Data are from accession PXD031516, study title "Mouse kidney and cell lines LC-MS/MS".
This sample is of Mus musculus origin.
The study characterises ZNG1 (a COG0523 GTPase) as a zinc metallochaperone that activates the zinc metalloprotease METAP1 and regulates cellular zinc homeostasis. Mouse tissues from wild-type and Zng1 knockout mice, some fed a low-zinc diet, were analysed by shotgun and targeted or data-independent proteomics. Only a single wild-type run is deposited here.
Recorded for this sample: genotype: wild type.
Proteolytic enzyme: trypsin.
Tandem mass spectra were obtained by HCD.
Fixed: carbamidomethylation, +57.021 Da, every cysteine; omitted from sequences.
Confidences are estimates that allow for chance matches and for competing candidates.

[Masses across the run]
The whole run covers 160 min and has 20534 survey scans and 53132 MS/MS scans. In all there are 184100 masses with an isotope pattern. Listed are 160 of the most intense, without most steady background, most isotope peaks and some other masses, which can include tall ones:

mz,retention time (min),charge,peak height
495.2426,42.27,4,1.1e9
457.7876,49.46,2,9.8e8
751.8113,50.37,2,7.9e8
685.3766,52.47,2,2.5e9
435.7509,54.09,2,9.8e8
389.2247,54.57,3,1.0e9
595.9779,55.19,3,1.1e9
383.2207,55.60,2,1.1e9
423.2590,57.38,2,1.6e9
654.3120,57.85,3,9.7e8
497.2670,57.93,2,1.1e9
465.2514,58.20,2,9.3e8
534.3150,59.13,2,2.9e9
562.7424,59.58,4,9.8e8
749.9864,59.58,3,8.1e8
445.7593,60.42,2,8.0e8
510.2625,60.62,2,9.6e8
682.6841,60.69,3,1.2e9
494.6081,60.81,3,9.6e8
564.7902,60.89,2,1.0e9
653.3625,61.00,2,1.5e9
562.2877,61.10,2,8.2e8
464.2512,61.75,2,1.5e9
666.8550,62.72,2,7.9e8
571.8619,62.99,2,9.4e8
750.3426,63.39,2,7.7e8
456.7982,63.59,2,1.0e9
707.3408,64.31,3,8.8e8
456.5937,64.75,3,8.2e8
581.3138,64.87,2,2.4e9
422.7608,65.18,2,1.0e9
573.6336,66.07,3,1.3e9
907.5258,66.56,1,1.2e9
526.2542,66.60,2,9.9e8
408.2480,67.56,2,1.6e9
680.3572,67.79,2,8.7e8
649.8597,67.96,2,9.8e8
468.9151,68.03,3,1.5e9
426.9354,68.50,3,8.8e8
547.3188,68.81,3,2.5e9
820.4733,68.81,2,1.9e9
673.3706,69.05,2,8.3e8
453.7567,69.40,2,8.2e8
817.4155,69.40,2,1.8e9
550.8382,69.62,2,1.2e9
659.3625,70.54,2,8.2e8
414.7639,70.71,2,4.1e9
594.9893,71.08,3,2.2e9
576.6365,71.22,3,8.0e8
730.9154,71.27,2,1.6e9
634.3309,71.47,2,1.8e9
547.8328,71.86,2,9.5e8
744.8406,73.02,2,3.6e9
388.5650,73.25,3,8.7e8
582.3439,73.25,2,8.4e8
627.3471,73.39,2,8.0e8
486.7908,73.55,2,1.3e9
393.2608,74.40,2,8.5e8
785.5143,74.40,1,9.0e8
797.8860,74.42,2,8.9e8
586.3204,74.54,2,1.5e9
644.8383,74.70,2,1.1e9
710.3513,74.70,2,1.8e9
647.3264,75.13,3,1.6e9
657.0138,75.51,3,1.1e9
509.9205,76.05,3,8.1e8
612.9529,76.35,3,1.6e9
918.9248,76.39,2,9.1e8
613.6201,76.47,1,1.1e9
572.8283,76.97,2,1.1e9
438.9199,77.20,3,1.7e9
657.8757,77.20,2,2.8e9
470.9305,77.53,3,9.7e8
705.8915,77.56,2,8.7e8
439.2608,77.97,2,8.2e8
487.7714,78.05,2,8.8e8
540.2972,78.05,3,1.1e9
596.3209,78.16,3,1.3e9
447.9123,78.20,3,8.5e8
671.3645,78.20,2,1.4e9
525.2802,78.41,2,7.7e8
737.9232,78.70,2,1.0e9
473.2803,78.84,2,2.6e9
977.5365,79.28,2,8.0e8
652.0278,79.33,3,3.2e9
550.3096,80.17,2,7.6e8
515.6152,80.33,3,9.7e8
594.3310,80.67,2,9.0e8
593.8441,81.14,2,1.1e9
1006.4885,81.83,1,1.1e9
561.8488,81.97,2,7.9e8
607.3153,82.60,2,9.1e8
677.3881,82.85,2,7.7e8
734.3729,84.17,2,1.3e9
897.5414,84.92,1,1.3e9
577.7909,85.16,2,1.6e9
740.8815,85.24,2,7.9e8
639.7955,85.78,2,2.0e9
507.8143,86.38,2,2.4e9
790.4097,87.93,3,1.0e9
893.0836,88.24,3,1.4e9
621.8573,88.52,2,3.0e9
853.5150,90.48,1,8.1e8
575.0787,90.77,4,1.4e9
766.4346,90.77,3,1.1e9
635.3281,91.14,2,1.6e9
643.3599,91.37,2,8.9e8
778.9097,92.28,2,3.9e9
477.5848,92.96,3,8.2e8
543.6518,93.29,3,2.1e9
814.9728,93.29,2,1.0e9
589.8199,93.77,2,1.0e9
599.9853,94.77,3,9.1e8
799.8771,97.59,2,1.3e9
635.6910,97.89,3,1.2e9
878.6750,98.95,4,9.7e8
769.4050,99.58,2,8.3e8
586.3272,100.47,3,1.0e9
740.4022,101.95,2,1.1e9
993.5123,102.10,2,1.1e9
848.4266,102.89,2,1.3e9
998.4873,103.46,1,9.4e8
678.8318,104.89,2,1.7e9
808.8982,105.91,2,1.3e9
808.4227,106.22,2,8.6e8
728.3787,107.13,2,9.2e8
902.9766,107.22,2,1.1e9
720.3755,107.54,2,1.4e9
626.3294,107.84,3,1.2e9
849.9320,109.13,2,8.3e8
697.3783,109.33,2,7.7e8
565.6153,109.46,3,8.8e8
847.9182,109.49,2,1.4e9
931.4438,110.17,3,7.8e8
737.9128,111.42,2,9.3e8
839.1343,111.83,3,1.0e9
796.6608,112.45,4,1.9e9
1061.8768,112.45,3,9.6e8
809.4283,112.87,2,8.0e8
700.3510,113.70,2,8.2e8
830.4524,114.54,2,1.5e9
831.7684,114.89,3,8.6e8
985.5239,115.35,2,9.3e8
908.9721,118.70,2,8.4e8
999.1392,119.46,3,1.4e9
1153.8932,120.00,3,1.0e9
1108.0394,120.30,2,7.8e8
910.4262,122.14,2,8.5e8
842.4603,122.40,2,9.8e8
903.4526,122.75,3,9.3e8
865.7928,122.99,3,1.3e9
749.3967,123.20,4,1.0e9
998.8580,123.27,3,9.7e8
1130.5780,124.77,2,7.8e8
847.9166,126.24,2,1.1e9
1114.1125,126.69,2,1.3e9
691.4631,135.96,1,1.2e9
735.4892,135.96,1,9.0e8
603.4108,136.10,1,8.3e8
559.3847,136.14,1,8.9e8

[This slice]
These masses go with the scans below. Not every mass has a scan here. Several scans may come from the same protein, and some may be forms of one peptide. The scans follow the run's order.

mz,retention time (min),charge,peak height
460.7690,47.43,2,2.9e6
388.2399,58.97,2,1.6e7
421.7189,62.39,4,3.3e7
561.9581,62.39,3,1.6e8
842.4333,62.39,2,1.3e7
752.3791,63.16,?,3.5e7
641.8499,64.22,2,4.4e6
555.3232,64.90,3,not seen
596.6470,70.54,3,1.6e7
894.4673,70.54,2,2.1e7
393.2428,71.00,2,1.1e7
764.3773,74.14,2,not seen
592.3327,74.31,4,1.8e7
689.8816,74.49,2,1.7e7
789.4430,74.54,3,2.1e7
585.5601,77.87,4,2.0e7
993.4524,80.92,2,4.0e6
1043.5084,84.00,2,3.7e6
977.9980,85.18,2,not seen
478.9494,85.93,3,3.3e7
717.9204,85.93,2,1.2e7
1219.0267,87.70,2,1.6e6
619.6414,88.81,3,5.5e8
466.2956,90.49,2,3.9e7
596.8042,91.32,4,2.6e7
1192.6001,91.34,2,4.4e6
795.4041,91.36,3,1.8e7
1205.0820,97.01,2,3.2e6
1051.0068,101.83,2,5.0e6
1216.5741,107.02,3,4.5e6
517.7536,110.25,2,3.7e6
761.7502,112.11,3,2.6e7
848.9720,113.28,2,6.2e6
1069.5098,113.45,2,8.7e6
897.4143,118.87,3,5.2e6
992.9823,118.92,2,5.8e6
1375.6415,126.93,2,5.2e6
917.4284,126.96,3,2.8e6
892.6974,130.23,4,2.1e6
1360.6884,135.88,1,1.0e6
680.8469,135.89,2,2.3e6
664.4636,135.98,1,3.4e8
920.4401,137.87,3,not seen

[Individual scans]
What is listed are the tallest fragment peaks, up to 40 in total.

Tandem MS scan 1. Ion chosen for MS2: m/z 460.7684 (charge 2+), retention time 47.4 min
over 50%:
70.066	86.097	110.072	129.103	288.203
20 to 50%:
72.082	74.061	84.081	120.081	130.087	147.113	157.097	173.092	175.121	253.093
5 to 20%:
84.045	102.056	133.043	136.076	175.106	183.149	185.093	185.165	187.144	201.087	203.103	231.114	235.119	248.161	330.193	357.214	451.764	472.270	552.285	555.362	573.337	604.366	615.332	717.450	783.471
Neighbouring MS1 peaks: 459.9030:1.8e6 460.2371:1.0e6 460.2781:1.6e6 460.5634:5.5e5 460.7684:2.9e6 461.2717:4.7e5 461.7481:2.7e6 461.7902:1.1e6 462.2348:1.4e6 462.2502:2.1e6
Assignments: 175.121: y1 | 288.203: y2 | 573.337: y5 | 783.471: y7 | 235.119: b2 | 330.193: b3-H2O | 615.332: b6-H2O | 451.764: precursor-H2O++ | 70.066: P immonium | 86.097: L/I immonium | 110.072: H immonium
Proposed peptide: HPLLGDLR - 0.90; else HPLIGDIR - 0.10
The I/L forms fit the peaks equally well.
From: Melanoma-associated antigen D1 (Maged1, Q9QYH6) (or a close relative)

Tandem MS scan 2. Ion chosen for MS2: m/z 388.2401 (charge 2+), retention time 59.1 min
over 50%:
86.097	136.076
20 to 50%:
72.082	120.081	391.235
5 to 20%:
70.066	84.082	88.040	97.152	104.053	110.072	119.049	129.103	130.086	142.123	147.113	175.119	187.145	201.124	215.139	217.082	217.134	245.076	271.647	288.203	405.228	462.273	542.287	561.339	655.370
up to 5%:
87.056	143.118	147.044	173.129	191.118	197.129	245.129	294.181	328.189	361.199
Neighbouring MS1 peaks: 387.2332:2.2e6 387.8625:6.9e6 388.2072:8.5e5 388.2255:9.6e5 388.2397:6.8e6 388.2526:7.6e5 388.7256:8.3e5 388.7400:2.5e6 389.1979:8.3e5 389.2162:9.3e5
Assignments: 147.113: y1 | 294.181: y2 | 391.235: y3 | 462.273: y4 | 561.339: y5 | 215.139: b2 | 129.103: y1-H2O | 130.086: y1-NH3 | 197.129: b2-H2O | 187.145: a2 | 173.129: TV-CO internal | 201.124: TV internal | 217.134: PF-CO internal | 245.129: PF internal | 70.066: P immonium | 72.082: V immonium | 84.082: K-NH3 immonium | 86.097: L/I immonium | 120.081: F immonium
Proposed peptide: LTVAPFK - 0.99
From: Lamina-associated polypeptide 2, isoforms alpha/zeta (Tmpo, Q61033)

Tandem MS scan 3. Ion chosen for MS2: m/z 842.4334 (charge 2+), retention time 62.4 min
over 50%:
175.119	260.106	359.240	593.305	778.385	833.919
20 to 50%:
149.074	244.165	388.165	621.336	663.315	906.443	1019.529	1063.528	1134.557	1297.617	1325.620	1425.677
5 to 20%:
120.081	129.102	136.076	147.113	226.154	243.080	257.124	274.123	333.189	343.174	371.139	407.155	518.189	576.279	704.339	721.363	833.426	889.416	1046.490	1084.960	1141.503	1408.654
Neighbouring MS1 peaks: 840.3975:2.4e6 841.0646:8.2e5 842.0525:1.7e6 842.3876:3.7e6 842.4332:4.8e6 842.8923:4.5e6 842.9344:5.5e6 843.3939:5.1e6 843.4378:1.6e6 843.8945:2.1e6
Assignments: 175.119: y1 | 359.240: y3 | 621.336: y5 | 343.174: b3 | 1063.528: b10 | 1325.620: b12 | 663.315: b12++ | 833.426: precursor-H2O++ | 833.919: precursor-NH3++ | 120.081: F immonium
Proposed peptide: RGEAHLAVNDFDLAR - 0.90
From: Peptidyl-prolyl cis-trans isomerase FKBP4 (Fkbp4, P30416)

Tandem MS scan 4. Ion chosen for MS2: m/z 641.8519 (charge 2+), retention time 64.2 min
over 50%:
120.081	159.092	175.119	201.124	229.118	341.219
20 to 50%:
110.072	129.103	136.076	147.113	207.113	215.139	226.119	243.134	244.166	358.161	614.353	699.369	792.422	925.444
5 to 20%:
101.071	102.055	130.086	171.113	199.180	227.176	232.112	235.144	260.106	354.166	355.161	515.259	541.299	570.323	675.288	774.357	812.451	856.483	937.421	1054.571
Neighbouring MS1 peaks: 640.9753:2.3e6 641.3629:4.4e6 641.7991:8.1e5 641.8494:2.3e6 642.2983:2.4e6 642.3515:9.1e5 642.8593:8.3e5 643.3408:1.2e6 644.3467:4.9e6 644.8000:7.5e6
Assignments: 147.113: y1 | 244.166: y2 | 341.219: y3 | 570.323: y6 | 699.369: y7 | 812.451: y8 | 1054.571: y10 | 229.118: b2 | 358.161: b3 | 129.103: y1-H2O | 130.086: y1-NH3 | 201.124: a2 | 102.055: E immonium
Proposed peptide: VEELIESAAPPK - 0.99
From: Protein ARK2N (Ark2n, Q8BH50)

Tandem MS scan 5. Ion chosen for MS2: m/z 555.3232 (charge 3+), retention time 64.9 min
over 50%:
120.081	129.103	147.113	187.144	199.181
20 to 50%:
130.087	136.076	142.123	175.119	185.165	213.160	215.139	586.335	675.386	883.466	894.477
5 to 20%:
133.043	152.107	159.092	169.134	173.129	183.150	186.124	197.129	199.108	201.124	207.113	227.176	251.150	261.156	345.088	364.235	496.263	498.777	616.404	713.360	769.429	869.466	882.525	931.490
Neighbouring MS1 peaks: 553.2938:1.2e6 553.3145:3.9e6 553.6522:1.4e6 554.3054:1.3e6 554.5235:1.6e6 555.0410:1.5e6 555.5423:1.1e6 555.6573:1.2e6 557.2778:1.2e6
Assignments: 147.113: y1 | 931.490: y8 | 227.176: b2 | 364.235: b3 | 129.103: y1-H2O | 130.087: y1-NH3 | 201.124: y2-NH3 | 199.181: a2 | 159.092: W immonium
Proposed peptide: LLHLQKPLESTWAK - 0.90
From: U3 small nucleolar RNA-associated protein 25 homolog (Utp25, Q8BTT6)

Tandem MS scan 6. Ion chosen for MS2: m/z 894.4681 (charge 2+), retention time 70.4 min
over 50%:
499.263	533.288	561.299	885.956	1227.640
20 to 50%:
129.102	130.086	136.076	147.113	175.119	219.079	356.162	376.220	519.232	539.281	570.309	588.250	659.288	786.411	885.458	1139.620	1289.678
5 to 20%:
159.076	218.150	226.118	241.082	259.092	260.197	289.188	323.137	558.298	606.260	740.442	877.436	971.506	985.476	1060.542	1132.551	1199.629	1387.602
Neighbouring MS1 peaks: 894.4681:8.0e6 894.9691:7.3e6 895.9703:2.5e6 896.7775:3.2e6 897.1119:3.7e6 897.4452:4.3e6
Assignments: 175.119: y1 | 561.299: y5 | 1289.678: y13 | 499.263: b4 | 1227.640: b12 | 885.458: precursor-H2O++ | 885.956: precursor-NH3++
Proposed peptide: RVQDLTAGGITDIGSER - 0.60
From: Alpha-taxilin (Txlna, Q6PAM1), if the peptide is right

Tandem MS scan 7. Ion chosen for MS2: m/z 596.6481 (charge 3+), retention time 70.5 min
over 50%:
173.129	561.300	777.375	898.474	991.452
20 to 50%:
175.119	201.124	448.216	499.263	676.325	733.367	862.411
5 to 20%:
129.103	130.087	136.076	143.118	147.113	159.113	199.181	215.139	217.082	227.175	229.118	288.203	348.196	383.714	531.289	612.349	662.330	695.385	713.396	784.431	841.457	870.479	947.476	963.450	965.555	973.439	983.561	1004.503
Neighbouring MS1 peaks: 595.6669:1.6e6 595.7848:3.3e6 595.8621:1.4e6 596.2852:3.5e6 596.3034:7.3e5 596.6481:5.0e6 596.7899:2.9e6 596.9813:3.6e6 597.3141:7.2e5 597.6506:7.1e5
Assignments: 175.119: y1 | 448.216: y4 | 561.300: y5 | 676.325: y6 | 777.375: y7 | 947.476: y9 | 1004.503: y10 | 499.263: b4 | 612.349: b5 | 713.396: b6 | 784.431: b7 | 841.457: b8 | 898.474: b9 | 695.385: b6-H2O | 348.196: b6-H2O++ | 383.714: b7-H2O++ | 870.479: a9 | 201.124: DL-CO internal | 215.139: LT internal | 217.082: TD internal | 229.118: DL internal
Proposed peptide: RVQDLTAGGITDIGSER - 0.99
From: Alpha-taxilin (Txlna, Q6PAM1)

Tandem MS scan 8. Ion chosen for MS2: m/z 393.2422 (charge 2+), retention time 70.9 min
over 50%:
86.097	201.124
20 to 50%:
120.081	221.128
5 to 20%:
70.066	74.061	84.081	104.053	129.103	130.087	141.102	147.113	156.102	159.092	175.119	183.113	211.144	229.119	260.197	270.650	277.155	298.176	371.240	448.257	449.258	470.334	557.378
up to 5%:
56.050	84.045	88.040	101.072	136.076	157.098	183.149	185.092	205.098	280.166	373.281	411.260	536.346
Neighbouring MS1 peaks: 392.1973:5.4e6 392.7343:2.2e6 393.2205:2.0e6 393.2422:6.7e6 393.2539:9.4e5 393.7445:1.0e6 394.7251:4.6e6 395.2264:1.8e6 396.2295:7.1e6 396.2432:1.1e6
Assignments: 147.113: y1 | 260.197: y2 | 373.281: y3 | 470.334: y4 | 229.119: b2 | 129.103: y1-H2O | 130.087: y1-NH3 | 88.040: a1 | 201.124: a2 | 157.098: SP-CO internal | 183.149: PL-CO internal | 185.092: SP internal | 211.144: PL internal | 280.166: ISP-H2O internal | 298.176: ISP internal | 411.260: ISPL internal | 70.066: P immonium | 84.081: K-NH3 immonium | 86.097: L/I immonium
Proposed peptide: DISPLLK - 0.75; else SLPVELK - 0.20
More than one sequence is compatible with the scan.

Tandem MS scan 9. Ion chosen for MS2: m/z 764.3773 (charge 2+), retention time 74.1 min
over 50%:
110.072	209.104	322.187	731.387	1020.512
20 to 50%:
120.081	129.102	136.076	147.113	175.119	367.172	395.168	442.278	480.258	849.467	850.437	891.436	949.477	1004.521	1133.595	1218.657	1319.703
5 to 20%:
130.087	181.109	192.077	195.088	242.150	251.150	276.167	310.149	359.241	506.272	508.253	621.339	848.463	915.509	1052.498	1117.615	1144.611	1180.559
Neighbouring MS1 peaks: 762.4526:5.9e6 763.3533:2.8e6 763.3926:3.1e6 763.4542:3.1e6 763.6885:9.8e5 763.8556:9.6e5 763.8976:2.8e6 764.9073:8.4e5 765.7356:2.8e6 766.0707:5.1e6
Relative to scan 3, the neutral mass is about 156.11 Da lighter. Recurring here: scan 3's y1, y3 and y5.
Assignments: 175.119: y1 | 359.241: y3 | 621.339: y5 | 949.477: y8 | 1020.512: y9 | 1133.595: y10 | 395.168: b4 | 508.253: b5 | 367.172: a4 | 480.258: a5 | 322.187: AHL internal | 110.072: H immonium | 120.081: F immonium
Proposed peptide: GEAHLAVNDFDLAR - 0.90
From: Peptidyl-prolyl cis-trans isomerase FKBP4 (Fkbp4, P30416)

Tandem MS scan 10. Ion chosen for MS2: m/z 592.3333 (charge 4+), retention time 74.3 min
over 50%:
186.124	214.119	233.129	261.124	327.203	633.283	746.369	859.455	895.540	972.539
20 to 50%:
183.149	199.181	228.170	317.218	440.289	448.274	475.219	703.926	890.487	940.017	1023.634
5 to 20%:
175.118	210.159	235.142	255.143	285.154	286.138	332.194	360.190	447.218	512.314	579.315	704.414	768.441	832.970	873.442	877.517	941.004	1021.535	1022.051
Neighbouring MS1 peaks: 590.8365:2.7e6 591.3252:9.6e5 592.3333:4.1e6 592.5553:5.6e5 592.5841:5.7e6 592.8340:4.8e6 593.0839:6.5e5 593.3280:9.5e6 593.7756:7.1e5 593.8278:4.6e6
Assignments: 317.218: y3 | 895.540: y8 | 448.274: y8++ | 1023.634: y9 | 512.314: y9++ | 703.926: y13++ | 768.441: y14++ | 832.970: y15++ | 890.487: y16++ | 940.017: y17++ | 1021.535: y18++ | 228.170: b2 | 210.159: b2-H2O | 285.154: GNL internal | 286.138: N[+0.9840]GI internal | 327.203: NLV internal | 360.190: VPY internal | 475.219: PYVD internal
Proposed peptide: KVPYVDEEGNLVKPLRPN[+0.9840]GIK - 0.95
From: UDP-N-acetylhexosamine pyrophosphorylase-like protein 1 (Uap1l1, Q3TW96)

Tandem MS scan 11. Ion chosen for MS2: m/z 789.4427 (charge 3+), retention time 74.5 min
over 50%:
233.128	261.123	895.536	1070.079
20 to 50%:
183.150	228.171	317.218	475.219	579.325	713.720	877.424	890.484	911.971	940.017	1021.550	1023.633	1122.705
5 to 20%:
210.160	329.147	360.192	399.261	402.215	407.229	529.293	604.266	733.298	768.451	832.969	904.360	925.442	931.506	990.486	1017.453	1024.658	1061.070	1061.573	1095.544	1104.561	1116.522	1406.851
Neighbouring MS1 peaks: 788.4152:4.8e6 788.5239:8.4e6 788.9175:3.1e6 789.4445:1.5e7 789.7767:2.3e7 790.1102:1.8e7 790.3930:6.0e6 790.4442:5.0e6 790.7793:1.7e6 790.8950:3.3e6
Same neutral mass as scan 10, in a different charge state and at about the same time. The peaks in common include scan 10's y3, y8, y9, y14++, y15++, y16++, y17++ and y18++.
Assignments: 317.218: y3 | 529.293: y5 | 895.536: y8 | 1023.633: y9 | 1122.705: y10 | 1406.851: y13 | 768.451: y14++ | 832.969: y15++ | 890.484: y16++ | 940.017: y17++ | 1021.550: y18++ | 1070.079: y19++ | 713.720: y19+++ | 228.171: b2 | 931.506: y17-NH3++ | 1061.070: y19-H2O++ | 1061.573: y19-NH3++ | 210.160: b2-H2O | 233.128: PY-CO internal | 261.123: PY internal | 360.192: VPY internal | 475.219: PYVD internal | 579.325: PLRPN[+0.9840] internal | 604.266: PYVDE internal
Proposed peptide: KVPYVDEEGNLVKPLRPN[+0.9840]GIK - 0.98
From: UDP-N-acetylhexosamine pyrophosphorylase-like protein 1 (Uap1l1, Q3TW96)

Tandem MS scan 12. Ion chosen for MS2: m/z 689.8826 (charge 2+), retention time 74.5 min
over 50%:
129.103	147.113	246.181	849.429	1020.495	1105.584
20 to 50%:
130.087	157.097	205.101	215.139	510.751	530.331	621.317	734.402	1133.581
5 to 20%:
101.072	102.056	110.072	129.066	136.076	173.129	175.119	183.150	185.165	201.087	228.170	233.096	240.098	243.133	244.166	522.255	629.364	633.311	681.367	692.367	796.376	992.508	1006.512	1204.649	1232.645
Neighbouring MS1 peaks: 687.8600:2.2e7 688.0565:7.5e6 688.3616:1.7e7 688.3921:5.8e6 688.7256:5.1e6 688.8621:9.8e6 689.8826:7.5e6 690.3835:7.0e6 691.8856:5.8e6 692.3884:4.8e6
Assignments: 147.113: y1 | 246.181: y2 | 530.331: y5 | 522.255: b4 | 621.317: b5 | 734.402: b6 | 849.429: b7 | 1020.495: b9 | 510.751: b9++ | 1133.581: b10 | 1232.645: b11 | 129.103: y1-H2O | 130.087: y1-NH3 | 228.170: y2-H2O | 1204.649: y11-H2O | 1105.584: a10 | 681.367: precursor-NH3++
Proposed peptide: RFSMVIDNGIVK - 0.99
From: Peroxiredoxin-5, mitochondrial (Prdx5, P99029)

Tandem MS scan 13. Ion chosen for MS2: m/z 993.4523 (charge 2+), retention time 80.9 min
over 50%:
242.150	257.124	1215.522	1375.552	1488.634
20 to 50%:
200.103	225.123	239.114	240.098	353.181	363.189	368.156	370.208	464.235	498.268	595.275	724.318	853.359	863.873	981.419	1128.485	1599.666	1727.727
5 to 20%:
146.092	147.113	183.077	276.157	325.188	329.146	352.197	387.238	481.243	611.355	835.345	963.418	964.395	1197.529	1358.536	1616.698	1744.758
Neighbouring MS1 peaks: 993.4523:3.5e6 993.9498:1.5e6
Assignments: 147.113: y1 | 276.157: y2 | 363.189: y3 | 464.235: y4 | 595.275: y5 | 724.318: y6 | 853.359: y7 | 981.419: y8 | 1128.485: y9 | 1215.522: y10 | 1375.552: y11 | 1488.634: y12 | 1616.698: y13 | 1744.758: y14 | 242.150: b2 | 370.208: b3 | 498.268: b4 | 611.355: b5 | 835.345: y7-H2O | 963.418: y8-H2O | 964.395: y8-NH3 | 1358.536: y11-NH3 | 1599.666: y13-NH3 | 1727.727: y14-NH3 | 863.873: y14-H2O++ | 225.123: b2-NH3 | 352.197: b3-H2O | 353.181: b3-NH3 | 481.243: b4-NH3 | 257.124: QQ internal
Proposed peptide: LQQQLCSFQEEMTSEK - 0.99
From: Hyaluronan mediated motility receptor (Hmmr, Q00547)

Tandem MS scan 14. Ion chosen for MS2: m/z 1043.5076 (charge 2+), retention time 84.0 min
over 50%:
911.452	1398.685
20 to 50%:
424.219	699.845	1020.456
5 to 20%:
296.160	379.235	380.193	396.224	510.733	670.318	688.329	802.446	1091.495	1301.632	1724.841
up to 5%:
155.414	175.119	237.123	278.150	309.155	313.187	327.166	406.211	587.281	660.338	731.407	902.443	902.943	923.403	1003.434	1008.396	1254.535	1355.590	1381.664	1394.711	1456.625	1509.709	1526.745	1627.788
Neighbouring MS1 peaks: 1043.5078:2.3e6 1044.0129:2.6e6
Assignments: 175.119: y1 | 923.403: y7 | 1020.456: y8 | 1091.495: y9 | 1301.632: y11 | 1398.685: y12 | 699.845: y12++ | 1526.745: y13 | 1627.788: y14 | 1724.841: y15 | 911.452: y16++ | 688.329: b6 | 1003.434: y8-NH3 | 1381.664: y12-NH3 | 1509.709: y13-NH3 | 902.443: y16-H2O++ | 902.943: y16-NH3++ | 670.318: b6-H2O | 237.123: a2 | 660.338: a6 | 278.150: TPP-H2O internal | 296.160: TPP internal | 309.155: PTQ-H2O internal | 327.166: PTQ internal | 379.235: PPIA internal | 424.219: PPTQ internal
Proposed peptide: YTPPTQPPIAPPYQEACR - 0.99
From: tRNA (cytidine(32)/guanosine(34)-2'-O)-methyltransferase (Ftsj1, Q8CBC7)
Probably mixed in: SADEPMTTFVVCNECGNR, 2+, precursor 1043.94. Ions: 1008.396: y8 | 1254.535: y10 | 1355.590: y11 | 1456.625: y12

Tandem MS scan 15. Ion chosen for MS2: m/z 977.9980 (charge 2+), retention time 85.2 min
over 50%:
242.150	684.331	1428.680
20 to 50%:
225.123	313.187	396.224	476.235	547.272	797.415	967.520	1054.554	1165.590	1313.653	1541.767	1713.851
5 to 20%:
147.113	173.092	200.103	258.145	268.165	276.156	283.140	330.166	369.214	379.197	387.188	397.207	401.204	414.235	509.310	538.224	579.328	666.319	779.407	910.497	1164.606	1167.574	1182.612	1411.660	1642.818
Assignments: 147.113: y1 | 276.156: y2 | 476.235: y4 | 547.272: y5 | 684.331: y6 | 797.415: y7 | 910.497: y8 | 967.520: y9 | 1054.554: y10 | 1182.612: y11 | 1313.653: y12 | 1428.680: y13 | 1541.767: y14 | 1642.818: y15 | 1713.851: y16 | 242.150: b2 | 313.187: b3 | 414.235: b4 | 258.145: y2-H2O | 387.188: y3-H2O | 666.319: y6-H2O | 779.407: y7-H2O | 1164.606: y11-H2O | 1165.590: y11-NH3 | 1411.660: y13-NH3 | 225.123: b2-NH3 | 396.224: b4-H2O | 397.207: b4-NH3 | 509.310: b5-H2O | 173.092: AT internal | 200.103: QA internal | 330.166: TLD internal | 401.204: ATLD internal
Proposed peptide: LQATLDMQSGIIHAAEEK - 0.99
From: 26S proteasome non-ATPase regulatory subunit 11 (Psmd11, Q8BG32)

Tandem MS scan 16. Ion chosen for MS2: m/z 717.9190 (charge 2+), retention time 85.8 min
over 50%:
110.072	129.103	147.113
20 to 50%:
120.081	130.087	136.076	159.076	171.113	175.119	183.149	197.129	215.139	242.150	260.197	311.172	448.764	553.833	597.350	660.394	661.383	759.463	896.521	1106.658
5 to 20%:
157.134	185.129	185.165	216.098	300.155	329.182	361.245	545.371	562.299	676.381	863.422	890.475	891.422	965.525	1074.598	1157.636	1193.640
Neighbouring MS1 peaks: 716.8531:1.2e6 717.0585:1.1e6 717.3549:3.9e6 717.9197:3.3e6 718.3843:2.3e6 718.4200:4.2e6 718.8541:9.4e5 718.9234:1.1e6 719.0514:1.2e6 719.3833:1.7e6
Assignments: 147.113: y1 | 260.197: y2 | 361.245: y3 | 545.371: y5 | 660.394: y6 | 759.463: y7 | 896.521: y8 | 448.764: y8++ | 1106.658: y10 | 553.833: y10++ | 597.350: y11++ | 661.383: y13++ | 171.113: b2 | 242.150: b3 | 329.182: b4 | 676.381: b7 | 890.475: b9 | 1074.598: b11 | 129.103: y1-H2O | 130.087: y1-NH3 | 311.172: b4-H2O | 1157.636: b12-H2O | 157.134: LA-CO internal | 159.076: AS internal | 185.129: LA internal | 197.129: TL-H2O internal | 215.139: TL internal | 216.098: GAS internal | 300.155: DLA internal | 562.299: PLHVD internal | 110.072: H immonium
Proposed peptide: LGASPLHVDLATLK - 0.99
From: V-type proton ATPase subunit S1 (Atp6ap1, Q9R1Q9)

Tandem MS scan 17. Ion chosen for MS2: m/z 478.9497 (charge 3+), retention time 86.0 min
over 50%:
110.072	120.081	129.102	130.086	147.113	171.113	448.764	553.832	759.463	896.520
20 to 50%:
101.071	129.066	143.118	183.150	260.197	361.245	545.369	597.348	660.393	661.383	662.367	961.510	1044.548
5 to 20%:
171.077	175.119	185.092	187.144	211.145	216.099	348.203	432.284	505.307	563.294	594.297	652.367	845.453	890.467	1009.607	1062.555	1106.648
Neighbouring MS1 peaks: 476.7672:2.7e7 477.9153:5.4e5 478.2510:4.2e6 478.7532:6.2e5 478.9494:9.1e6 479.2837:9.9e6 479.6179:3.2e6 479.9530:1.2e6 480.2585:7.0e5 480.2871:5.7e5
Same neutral mass as scan 16, in a different charge state and at about the same time. The peaks in common include that scan's y6, y7, y8, y8++, y10, y10++, y11++ and y13++.
Assignments: 147.113: y1 | 260.197: y2 | 361.245: y3 | 432.284: y4 | 545.369: y5 | 660.393: y6 | 759.463: y7 | 896.520: y8 | 448.764: y8++ | 1009.607: y9 | 505.307: y9++ | 1106.648: y10 | 553.832: y10++ | 597.348: y11++ | 661.383: y13++ | 171.113: b2 | 890.467: b9 | 129.102: y1-H2O | 130.086: y1-NH3 | 652.367: y13-H2O++ | 143.118: a2 | 101.071: GA-CO internal | 129.066: GA internal | 183.150: PL-CO internal | 185.092: SP internal | 211.145: PL internal | 216.099: GAS internal | 348.203: PLH internal | 110.072: H immonium
Proposed peptide: LGASPLHVDLATLK - 0.99
From: V-type proton ATPase subunit S1 (Atp6ap1, Q9R1Q9)

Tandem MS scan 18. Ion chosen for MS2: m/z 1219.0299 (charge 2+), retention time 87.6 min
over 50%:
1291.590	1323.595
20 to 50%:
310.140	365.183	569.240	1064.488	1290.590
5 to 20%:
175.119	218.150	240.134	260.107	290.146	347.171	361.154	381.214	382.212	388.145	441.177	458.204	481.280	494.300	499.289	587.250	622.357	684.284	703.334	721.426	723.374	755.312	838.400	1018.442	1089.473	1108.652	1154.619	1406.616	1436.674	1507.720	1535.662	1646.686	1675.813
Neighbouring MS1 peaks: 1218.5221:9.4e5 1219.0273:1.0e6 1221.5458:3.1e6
Assignments: 175.119: y1 | 290.146: y2 | 703.334: y6 | 1018.442: y9 | 1089.473: y10 | 1323.595: y12 | 1436.674: y13 | 1507.720: y14 | 1675.813: y16 | 838.400: y16++ | 388.145: y3-NH3 | 361.154: a3 | 240.134: PAA internal
Proposed peptide: [+42.0106]-MSQGDSNPAAIPHAAEDIQGDDR - 0.90
From: Platelet-activating factor acetylhydrolase IB subunit alpha2 (Pafah1b2, Q61206)

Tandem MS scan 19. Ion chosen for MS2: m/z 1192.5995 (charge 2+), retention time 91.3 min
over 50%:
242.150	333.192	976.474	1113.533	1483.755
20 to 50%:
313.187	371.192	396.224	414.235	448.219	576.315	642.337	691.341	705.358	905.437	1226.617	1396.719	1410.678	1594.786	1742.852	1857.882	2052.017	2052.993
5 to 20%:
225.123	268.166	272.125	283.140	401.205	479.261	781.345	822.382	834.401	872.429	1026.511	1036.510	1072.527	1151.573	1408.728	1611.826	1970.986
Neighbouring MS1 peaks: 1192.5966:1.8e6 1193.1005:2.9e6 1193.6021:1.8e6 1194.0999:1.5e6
Against scan 15, the neutral mass is about 429.20 Da heavier. Recurring here: that scan's b2, b3 and b4. Shifted by that mass: that scan's y1 to 576.315 (y4 here), y2 to 705.358 (y5 here), y4 to 905.437 (y7 here), y5 to 976.474 (y8 here), y6 to 1113.533 (y9 here).
Assignments: 333.192: y2 | 448.219: y3 | 576.315: y4 | 705.358: y5 | 834.401: y6 | 905.437: y7 | 976.474: y8 | 1113.533: y9 | 1226.617: y10 | 1396.719: y12 | 1483.755: y13 | 1611.826: y14 | 1742.852: y15 | 1857.882: y16 | 1036.510: y18++ | 242.150: b2 | 313.187: b3 | 414.235: b4 | 1408.728: b13 | 2052.017: b19 | 1026.511: b19++ | 1594.786: y14-NH3 | 225.123: b2-NH3 | 396.224: b4-H2O | 272.125: AAE internal | 401.205: ATLD internal
Proposed peptide: LQATLDMQSGIIHAAEEKDWK - 0.99
From: 26S proteasome non-ATPase regulatory subunit 11 (Psmd11, Q8BG32)

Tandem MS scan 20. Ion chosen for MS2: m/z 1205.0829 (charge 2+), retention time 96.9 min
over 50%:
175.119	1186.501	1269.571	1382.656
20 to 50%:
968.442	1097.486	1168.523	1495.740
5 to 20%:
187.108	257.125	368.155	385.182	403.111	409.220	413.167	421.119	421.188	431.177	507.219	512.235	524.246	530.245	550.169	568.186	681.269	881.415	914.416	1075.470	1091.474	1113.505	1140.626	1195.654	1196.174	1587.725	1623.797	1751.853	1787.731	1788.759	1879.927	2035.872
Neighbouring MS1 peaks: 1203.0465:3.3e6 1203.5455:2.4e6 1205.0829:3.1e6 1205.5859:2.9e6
Assignments: 175.119: y1 | 409.220: y3 | 881.415: y7 | 968.442: y8 | 1097.486: y9 | 1168.523: y10 | 1269.571: y11 | 1382.656: y12 | 1495.740: y13 | 1623.797: y14 | 1751.853: y15 | 1879.927: y16 | 187.108: b2 | 431.177: b4 | 530.245: b5 | 914.416: b8 | 413.167: b4-H2O | 512.235: b5-H2O | 257.125: QQ internal | 385.182: QQQ internal
Proposed peptide: SVEDVQQQILTAESTNQEYAR - 0.99
From: Hyaluronan mediated motility receptor (Hmmr, Q00547)

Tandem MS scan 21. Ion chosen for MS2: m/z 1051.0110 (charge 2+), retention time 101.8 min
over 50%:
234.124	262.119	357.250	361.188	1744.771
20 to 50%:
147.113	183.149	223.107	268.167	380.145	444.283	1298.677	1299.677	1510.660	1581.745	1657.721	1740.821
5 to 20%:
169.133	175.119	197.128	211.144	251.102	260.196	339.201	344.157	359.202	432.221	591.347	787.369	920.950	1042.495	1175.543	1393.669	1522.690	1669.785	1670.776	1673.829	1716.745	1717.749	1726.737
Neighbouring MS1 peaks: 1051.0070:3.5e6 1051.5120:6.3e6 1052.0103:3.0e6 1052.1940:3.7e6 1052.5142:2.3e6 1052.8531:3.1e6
Assignments: 147.113: y1 | 260.196: y2 | 357.250: y3 | 444.283: y4 | 591.347: y5 | 1393.669: y11 | 1669.785: y13 | 1740.821: y14 | 262.119: b2 | 361.188: b3 | 432.221: b4 | 1510.660: b12 | 1657.721: b13 | 1744.771: b14 | 344.157: b3-NH3 | 1726.737: b14-H2O | 234.124: a2 | 1042.495: precursor-NH3++ | 183.149: PL-CO internal | 211.144: PL internal | 1670.776: y13 M+1
Proposed peptide: NFVAFEVCREEEFSPLK - 0.99
From: UDP-N-acetylhexosamine pyrophosphorylase-like protein 1 (Uap1l1, Q3TW96)

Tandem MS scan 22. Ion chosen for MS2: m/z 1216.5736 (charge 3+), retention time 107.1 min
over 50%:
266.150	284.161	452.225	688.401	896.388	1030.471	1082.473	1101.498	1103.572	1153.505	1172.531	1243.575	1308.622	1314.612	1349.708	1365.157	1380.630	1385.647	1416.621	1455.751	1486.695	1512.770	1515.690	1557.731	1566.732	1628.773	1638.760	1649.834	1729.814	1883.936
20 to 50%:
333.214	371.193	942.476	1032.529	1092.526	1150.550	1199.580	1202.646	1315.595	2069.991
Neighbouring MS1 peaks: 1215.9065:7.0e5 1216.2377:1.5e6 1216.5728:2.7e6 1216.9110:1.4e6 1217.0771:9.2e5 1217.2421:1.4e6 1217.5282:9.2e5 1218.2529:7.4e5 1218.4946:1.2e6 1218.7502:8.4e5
Assignments: 333.214: y3 | 688.401: y6 | 1032.529: y9 | 1103.572: y10 | 1202.646: y11 | 1349.708: y12 | 1512.770: y13 | 1649.834: y14 | 1883.936: y16 | 942.476: y16++ | 1092.526: y19++ | 1199.580: y21++ | 1308.622: y23++ | 1365.157: y24++ | 284.161: b3 | 371.193: b4 | 1557.731: y27-NH3++ | 266.150: b3-H2O
Proposed peptide: SPVSGSECLLSMVDEGNPHHYFVATQDQNLSVK with an M+2 precursor - 0.90
From: rRNA-processing protein UTP23 homolog (Utp23, Q9CX11)

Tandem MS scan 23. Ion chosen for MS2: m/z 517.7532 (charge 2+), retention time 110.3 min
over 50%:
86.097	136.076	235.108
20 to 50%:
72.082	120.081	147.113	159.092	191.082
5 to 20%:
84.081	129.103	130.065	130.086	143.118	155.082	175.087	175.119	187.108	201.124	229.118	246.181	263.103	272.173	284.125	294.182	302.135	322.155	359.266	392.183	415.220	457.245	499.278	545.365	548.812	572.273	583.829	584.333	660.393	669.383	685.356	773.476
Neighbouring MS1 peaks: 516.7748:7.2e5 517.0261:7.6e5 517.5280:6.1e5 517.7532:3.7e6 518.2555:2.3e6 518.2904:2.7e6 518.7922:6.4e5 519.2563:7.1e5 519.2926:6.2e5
Assignments: 147.113: y1 | 294.182: y2 | 457.245: y3 | 572.273: y4 | 685.356: y5 | 129.103: y1-H2O | 130.086: y1-NH3 | 322.155: a2 | 201.124: LD-CO internal | 229.118: LD internal | 392.183: LDY internal | 84.081: K-NH3 immonium | 86.097: L/I immonium | 120.081: F immonium | 136.076: Y immonium | 159.092: W immonium
Proposed peptide: YWLDYFK - 0.99
From: Neutral cholesterol ester hydrolase 1 (Nceh1, Q8BLF1)
Probably mixed in: DFIDSVLVK, 2+, precursor 518.29. Ions: 246.181: y2 | 263.103: b2 | 359.266: y3 | 545.365: y5 | 660.393: y6 | 773.476: y7

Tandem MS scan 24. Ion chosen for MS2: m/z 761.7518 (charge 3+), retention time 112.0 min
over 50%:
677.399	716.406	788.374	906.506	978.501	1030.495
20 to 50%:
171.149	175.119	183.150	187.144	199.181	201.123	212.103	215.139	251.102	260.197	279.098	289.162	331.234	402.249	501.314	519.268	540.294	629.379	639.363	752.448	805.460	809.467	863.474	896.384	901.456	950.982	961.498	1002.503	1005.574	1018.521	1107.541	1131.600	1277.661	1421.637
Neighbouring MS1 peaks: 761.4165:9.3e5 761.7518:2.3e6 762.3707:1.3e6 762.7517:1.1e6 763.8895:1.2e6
Assignments: -
Proposed peptide: none found

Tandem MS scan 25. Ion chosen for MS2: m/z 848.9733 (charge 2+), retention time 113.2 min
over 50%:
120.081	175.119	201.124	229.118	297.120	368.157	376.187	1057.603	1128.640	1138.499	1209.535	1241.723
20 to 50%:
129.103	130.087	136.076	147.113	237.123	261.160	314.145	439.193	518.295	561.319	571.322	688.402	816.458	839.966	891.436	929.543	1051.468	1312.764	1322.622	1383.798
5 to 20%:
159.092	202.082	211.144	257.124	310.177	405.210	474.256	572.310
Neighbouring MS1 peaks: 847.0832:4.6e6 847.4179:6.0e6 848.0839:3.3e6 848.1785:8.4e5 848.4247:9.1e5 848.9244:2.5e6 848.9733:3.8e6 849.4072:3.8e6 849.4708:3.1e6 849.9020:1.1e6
Assignments: 175.119: y1 | 405.210: y3 | 518.295: y4 | 688.402: y6 | 816.458: y7 | 929.543: y8 | 1057.603: y9 | 1128.640: y10 | 1241.723: y11 | 1312.764: y12 | 1383.798: y13 | 314.145: b3 | 297.120: b3-NH3 | 368.157: b4-NH3 | 439.193: b5-NH3 | 839.966: precursor-H2O++ | 257.124: GQA internal
Proposed peptide: QGQAALAQLQAVLTER - 0.99
From: Tubulin-specific chaperone C (Tbcc, Q8VCN9)
Probably mixed in: DLFLASCSQDCLIR, 2+, precursor 849.40. Ions: 229.118: b2 | 376.187: b3 | 561.319: y4 | 891.436: y7 | 1051.468: y8 | 1138.499: y9 | 1209.535: y10 | 1322.622: y11

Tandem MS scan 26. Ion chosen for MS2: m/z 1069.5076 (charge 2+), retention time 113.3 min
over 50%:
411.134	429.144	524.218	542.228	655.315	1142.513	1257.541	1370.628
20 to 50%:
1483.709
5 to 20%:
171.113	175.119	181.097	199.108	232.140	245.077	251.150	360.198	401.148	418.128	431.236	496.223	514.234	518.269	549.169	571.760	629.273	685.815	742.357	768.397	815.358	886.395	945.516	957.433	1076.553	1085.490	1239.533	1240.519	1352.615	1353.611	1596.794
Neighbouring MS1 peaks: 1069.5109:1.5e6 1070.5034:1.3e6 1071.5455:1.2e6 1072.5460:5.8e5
Assignments: -
Proposed peptide: unknown

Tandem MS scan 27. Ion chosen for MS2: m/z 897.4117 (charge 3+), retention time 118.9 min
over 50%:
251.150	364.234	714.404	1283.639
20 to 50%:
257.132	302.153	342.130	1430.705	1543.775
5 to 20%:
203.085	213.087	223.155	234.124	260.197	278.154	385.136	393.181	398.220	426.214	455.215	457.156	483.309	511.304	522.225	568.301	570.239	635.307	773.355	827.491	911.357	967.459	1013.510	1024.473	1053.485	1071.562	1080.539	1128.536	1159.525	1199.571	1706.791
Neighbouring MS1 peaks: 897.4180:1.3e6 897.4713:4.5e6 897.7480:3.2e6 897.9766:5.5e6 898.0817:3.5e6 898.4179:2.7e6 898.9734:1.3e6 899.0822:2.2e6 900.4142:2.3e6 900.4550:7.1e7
Assignments: 278.154: y2 | 393.181: y3 | 522.225: y4 | 635.307: y5 | 1013.510: y8 | 1128.536: y9 | 1199.571: y10 | 1706.791: y14 | 967.459: y17++ | 1053.485: y19++ | 1159.525: y21++ | 302.153: b3
Proposed peptide: VAMAPDGN[+0.9840]GGLYCALADHQILEDMK - 0.95
From: UDP-N-acetylhexosamine pyrophosphorylase-like protein 1 (Uap1l1, Q3TW96)

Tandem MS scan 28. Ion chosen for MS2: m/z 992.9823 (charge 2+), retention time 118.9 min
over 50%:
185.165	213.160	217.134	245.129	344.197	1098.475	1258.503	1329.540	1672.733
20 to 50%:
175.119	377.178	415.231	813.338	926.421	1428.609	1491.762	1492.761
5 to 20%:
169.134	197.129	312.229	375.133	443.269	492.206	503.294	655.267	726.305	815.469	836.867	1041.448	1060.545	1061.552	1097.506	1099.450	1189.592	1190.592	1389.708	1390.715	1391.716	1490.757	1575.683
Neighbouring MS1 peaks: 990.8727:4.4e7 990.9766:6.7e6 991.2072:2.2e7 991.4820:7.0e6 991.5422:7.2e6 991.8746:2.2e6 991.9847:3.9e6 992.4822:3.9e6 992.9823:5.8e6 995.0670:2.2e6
Assignments: 175.119: y1 | 377.178: y3 | 492.206: y4 | 655.267: y5 | 726.305: y6 | 813.338: y7 | 926.421: y8 | 1041.448: y9 | 1098.475: y10 | 1258.503: y11 | 1329.540: y12 | 1428.609: y13 | 1575.683: y14 | 1672.733: y15 | 836.867: y15++ | 213.160: b2 | 312.229: b3 | 1492.761: b14 | 185.165: a2 | 169.134: VP-CO internal | 197.129: VP internal | 217.134: PF-CO internal | 245.129: PF internal | 344.197: VPF internal | 443.269: VPFV internal
Proposed peptide: VIVPFVACGDLSAYDSDR with an M+1 precursor - 0.99
From: tRNA (cytidine(32)/guanosine(34)-2'-O)-methyltransferase (Ftsj1, Q8CBC7)

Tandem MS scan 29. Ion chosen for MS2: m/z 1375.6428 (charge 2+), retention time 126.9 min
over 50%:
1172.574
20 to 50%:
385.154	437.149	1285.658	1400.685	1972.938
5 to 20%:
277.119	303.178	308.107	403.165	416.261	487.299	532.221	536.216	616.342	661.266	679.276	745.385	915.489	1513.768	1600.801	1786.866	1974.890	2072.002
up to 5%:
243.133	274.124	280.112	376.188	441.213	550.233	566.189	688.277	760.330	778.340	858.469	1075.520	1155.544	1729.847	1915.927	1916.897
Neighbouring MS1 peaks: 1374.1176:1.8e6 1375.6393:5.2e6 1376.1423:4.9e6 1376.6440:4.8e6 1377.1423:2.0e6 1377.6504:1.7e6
Assignments: 303.178: y2 | 416.261: y3 | 487.299: y4 | 616.342: y5 | 745.385: y6 | 858.469: y7 | 915.489: y8 | 1075.520: y9 | 1172.574: y10 | 1285.658: y11 | 1400.685: y12 | 1513.768: y13 | 1600.801: y14 | 1729.847: y15 | 1786.866: y16 | 1972.938: y18 | 2072.002: y19 | 243.133: b2 | 403.165: b3 | 550.233: b4 | 679.276: b5 | 778.340: b6 | 1155.544: y10-NH3 | 385.154: b3-H2O | 532.221: b4-H2O | 661.266: b5-H2O | 760.330: b6-H2O | 274.124: LC internal | 277.119: FE internal | 280.112: CF-CO internal | 308.107: CF internal | 376.188: FEV internal | 437.149: CFE internal | 536.216: CFEV internal
Proposed peptide: ELCFEVGEGESLDLPCGLEEAIQR - 0.99
From: Peptidyl-prolyl cis-trans isomerase FKBP4 (Fkbp4, P30416)

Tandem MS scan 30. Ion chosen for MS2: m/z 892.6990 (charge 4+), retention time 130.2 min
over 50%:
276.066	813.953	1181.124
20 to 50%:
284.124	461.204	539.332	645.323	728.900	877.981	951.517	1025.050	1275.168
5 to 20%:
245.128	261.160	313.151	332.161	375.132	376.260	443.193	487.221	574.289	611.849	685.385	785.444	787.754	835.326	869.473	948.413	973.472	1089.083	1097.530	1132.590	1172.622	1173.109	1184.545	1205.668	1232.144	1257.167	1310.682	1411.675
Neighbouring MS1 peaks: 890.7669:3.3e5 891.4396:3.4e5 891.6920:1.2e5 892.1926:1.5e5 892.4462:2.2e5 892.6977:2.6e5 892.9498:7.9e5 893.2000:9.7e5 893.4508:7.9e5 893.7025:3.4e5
Assignments: 539.332: y5 | 611.849: y11++ | 685.385: y12++ | 728.900: y13++ | 785.444: y14++ | 813.953: y15++ | 877.981: y16++ | 951.517: y17++ | 1025.050: y18++ | 1089.083: y20++ | 1132.590: y21++ | 1181.124: y22++ | 787.754: y22+++ | 1275.168: y24++ | 1310.682: y25++ | 276.066: b2 | 375.132: b3 | 835.326: b7 | 948.413: b8 | 1205.668: y11-NH3 | 869.473: y16-NH3++ | 245.128: PF internal | 313.151: PSGA internal | 332.161: PFS internal | 461.204: PFSE internal | 574.289: PFSEL internal | 645.323: PFSELA internal
Proposed peptide: DCVPFSELASTPSGAFFQGISFPEISTRPPLGR - 0.99
From: Lamina-associated polypeptide 2, isoforms alpha/zeta (Tmpo, Q61033)

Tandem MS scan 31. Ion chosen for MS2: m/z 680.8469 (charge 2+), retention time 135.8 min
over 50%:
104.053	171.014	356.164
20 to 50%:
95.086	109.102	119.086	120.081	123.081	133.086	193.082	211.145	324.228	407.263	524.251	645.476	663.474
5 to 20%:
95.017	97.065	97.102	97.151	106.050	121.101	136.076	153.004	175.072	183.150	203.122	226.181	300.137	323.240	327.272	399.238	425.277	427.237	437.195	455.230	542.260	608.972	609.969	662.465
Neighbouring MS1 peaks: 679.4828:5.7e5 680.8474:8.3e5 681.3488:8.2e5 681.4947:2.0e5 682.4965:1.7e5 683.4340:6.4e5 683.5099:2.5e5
Assignments: 106.050: y1 | 193.082: y2 | 356.164: b3 | 455.230: b4 | 542.260: b5 | 175.072: y2-H2O | 524.251: b5-H2O | 427.237: a4 | 324.228: PLL internal | 425.277: PLLT internal | 104.053: M immonium
Proposed peptide: [-17.0265]-QLMVSMPLLTASS - 0.90
From: PIH1 domain-containing protein 1 (Pih1d1, Q9CQJ2)

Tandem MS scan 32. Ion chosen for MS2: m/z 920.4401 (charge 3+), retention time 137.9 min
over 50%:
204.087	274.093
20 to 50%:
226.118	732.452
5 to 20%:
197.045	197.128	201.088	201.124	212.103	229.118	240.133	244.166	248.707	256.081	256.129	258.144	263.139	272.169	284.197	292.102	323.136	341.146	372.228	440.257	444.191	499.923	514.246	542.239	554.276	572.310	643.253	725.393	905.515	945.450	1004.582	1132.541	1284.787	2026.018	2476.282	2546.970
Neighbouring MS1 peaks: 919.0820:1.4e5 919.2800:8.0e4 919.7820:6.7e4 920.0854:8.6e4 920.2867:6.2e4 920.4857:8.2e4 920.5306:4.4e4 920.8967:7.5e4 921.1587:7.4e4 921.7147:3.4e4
Assignments: -
Proposed peptide: unknown

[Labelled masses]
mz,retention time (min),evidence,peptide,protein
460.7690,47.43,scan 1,HPLLGDLR,Maged1 (or a close relative)
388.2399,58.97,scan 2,LTVAPFK,Tmpo
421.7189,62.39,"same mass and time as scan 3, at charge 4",RGEAHLAVNDFDLAR,Fkbp4
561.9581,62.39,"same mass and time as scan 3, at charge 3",RGEAHLAVNDFDLAR,Fkbp4
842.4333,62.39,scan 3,RGEAHLAVNDFDLAR,Fkbp4
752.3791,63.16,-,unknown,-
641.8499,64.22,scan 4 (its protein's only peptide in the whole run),VEELIESAAPPK,Ark2n (rests on one peptide)
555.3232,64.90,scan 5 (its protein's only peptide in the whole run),LLHLQKPLESTWAK,Utp25 (rests on one peptide)
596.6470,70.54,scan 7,RVQDLTAGGITDIGSER,Txlna
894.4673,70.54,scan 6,RVQDLTAGGITDIGSER (uncertain),"Txlna, if the peptide is right"
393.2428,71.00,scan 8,DISPLLK (uncertain),-
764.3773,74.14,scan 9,GEAHLAVNDFDLAR,Fkbp4
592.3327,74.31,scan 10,KVPYVDEEGNLVKPLRPN[+0.9840]GIK,Uap1l1
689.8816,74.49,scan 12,RFSMVIDNGIVK,Prdx5
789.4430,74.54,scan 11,KVPYVDEEGNLVKPLRPN[+0.9840]GIK,Uap1l1
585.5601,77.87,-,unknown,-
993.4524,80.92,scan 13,LQQQLCSFQEEMTSEK,Hmmr
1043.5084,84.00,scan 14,YTPPTQPPIAPPYQEACR,Ftsj1
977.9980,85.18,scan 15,LQATLDMQSGIIHAAEEK,Psmd11
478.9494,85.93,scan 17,LGASPLHVDLATLK,Atp6ap1
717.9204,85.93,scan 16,LGASPLHVDLATLK,Atp6ap1
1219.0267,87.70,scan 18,[+42.0106]-MSQGDSNPAAIPHAAEDIQGDDR,Pafah1b2
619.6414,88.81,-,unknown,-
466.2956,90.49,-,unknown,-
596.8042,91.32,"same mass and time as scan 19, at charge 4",LQATLDMQSGIIHAAEEKDWK,Psmd11
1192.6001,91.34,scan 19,LQATLDMQSGIIHAAEEKDWK,Psmd11
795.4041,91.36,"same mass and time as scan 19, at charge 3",LQATLDMQSGIIHAAEEKDWK,Psmd11
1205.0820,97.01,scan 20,SVEDVQQQILTAESTNQEYAR,Hmmr
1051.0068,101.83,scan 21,NFVAFEVCREEEFSPLK,Uap1l1
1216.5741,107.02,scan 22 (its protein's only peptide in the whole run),SPVSGSECLLSMVDEGNPHHYFVATQDQNLSVK with an M+2 precursor,Utp23 (rests on one peptide)
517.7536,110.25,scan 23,YWLDYFK,Nceh1
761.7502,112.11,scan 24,unknown,-
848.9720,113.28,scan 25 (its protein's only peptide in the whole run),QGQAALAQLQAVLTER,Tbcc (rests on one peptide)
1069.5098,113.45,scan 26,unknown,-
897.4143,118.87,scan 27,VAMAPDGN[+0.9840]GGLYCALADHQILEDMK,Uap1l1
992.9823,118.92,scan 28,VIVPFVACGDLSAYDSDR with an M+1 precursor,Ftsj1
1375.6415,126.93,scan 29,ELCFEVGEGESLDLPCGLEEAIQR,Fkbp4
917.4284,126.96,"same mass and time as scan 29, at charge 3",ELCFEVGEGESLDLPCGLEEAIQR,Fkbp4
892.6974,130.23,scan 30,DCVPFSELASTPSGAFFQGISFPEISTRPPLGR,Tmpo
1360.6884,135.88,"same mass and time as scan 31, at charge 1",[-17.0265]-QLMVSMPLLTASS,Pih1d1
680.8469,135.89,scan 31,[-17.0265]-QLMVSMPLLTASS,Pih1d1
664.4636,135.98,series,"likely an ethoxylated polymer, in a series with steps of C2H4O",-
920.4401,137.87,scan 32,unknown,-

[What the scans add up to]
- Scans 2 and 30: 2 peptides of Lamina-associated polypeptide 2, isoforms alpha/zeta (Tmpo, Q61033). These scans cover residues 201-233 and 667-673 of its 693 residues.
- Scans 3, 9 and 29: 3 peptides of Peptidyl-prolyl cis-trans isomerase FKBP4 (Fkbp4, P30416). These scans cover residues 187-210 and 359-373 of its 458 residues.
- Scans 10, 11, 21 and 27: 3 peptides of UDP-N-acetylhexosamine pyrophosphorylase-like protein 1 (Uap1l1, Q3TW96). These scans cover residues 219-243, 360-380 and 394-410 of its 507 residues.
- Scans 13 and 20: 2 peptides of Hyaluronan mediated motility receptor (Hmmr, Q00547). These scans cover residues 356-371 and 574-594 of its 794 residues.
- Scans 14 and 28: 2 peptides of tRNA (cytidine(32)/guanosine(34)-2'-O)-methyltransferase (Ftsj1, Q8CBC7). These scans cover residues 231-248 and 262-279 of its 324 residues.
- Scans 15 and 19: 2 peptides of 26S proteasome non-ATPase regulatory subunit 11 (Psmd11, Q8BG32). These scans cover residues 206-226 of its 422 residues.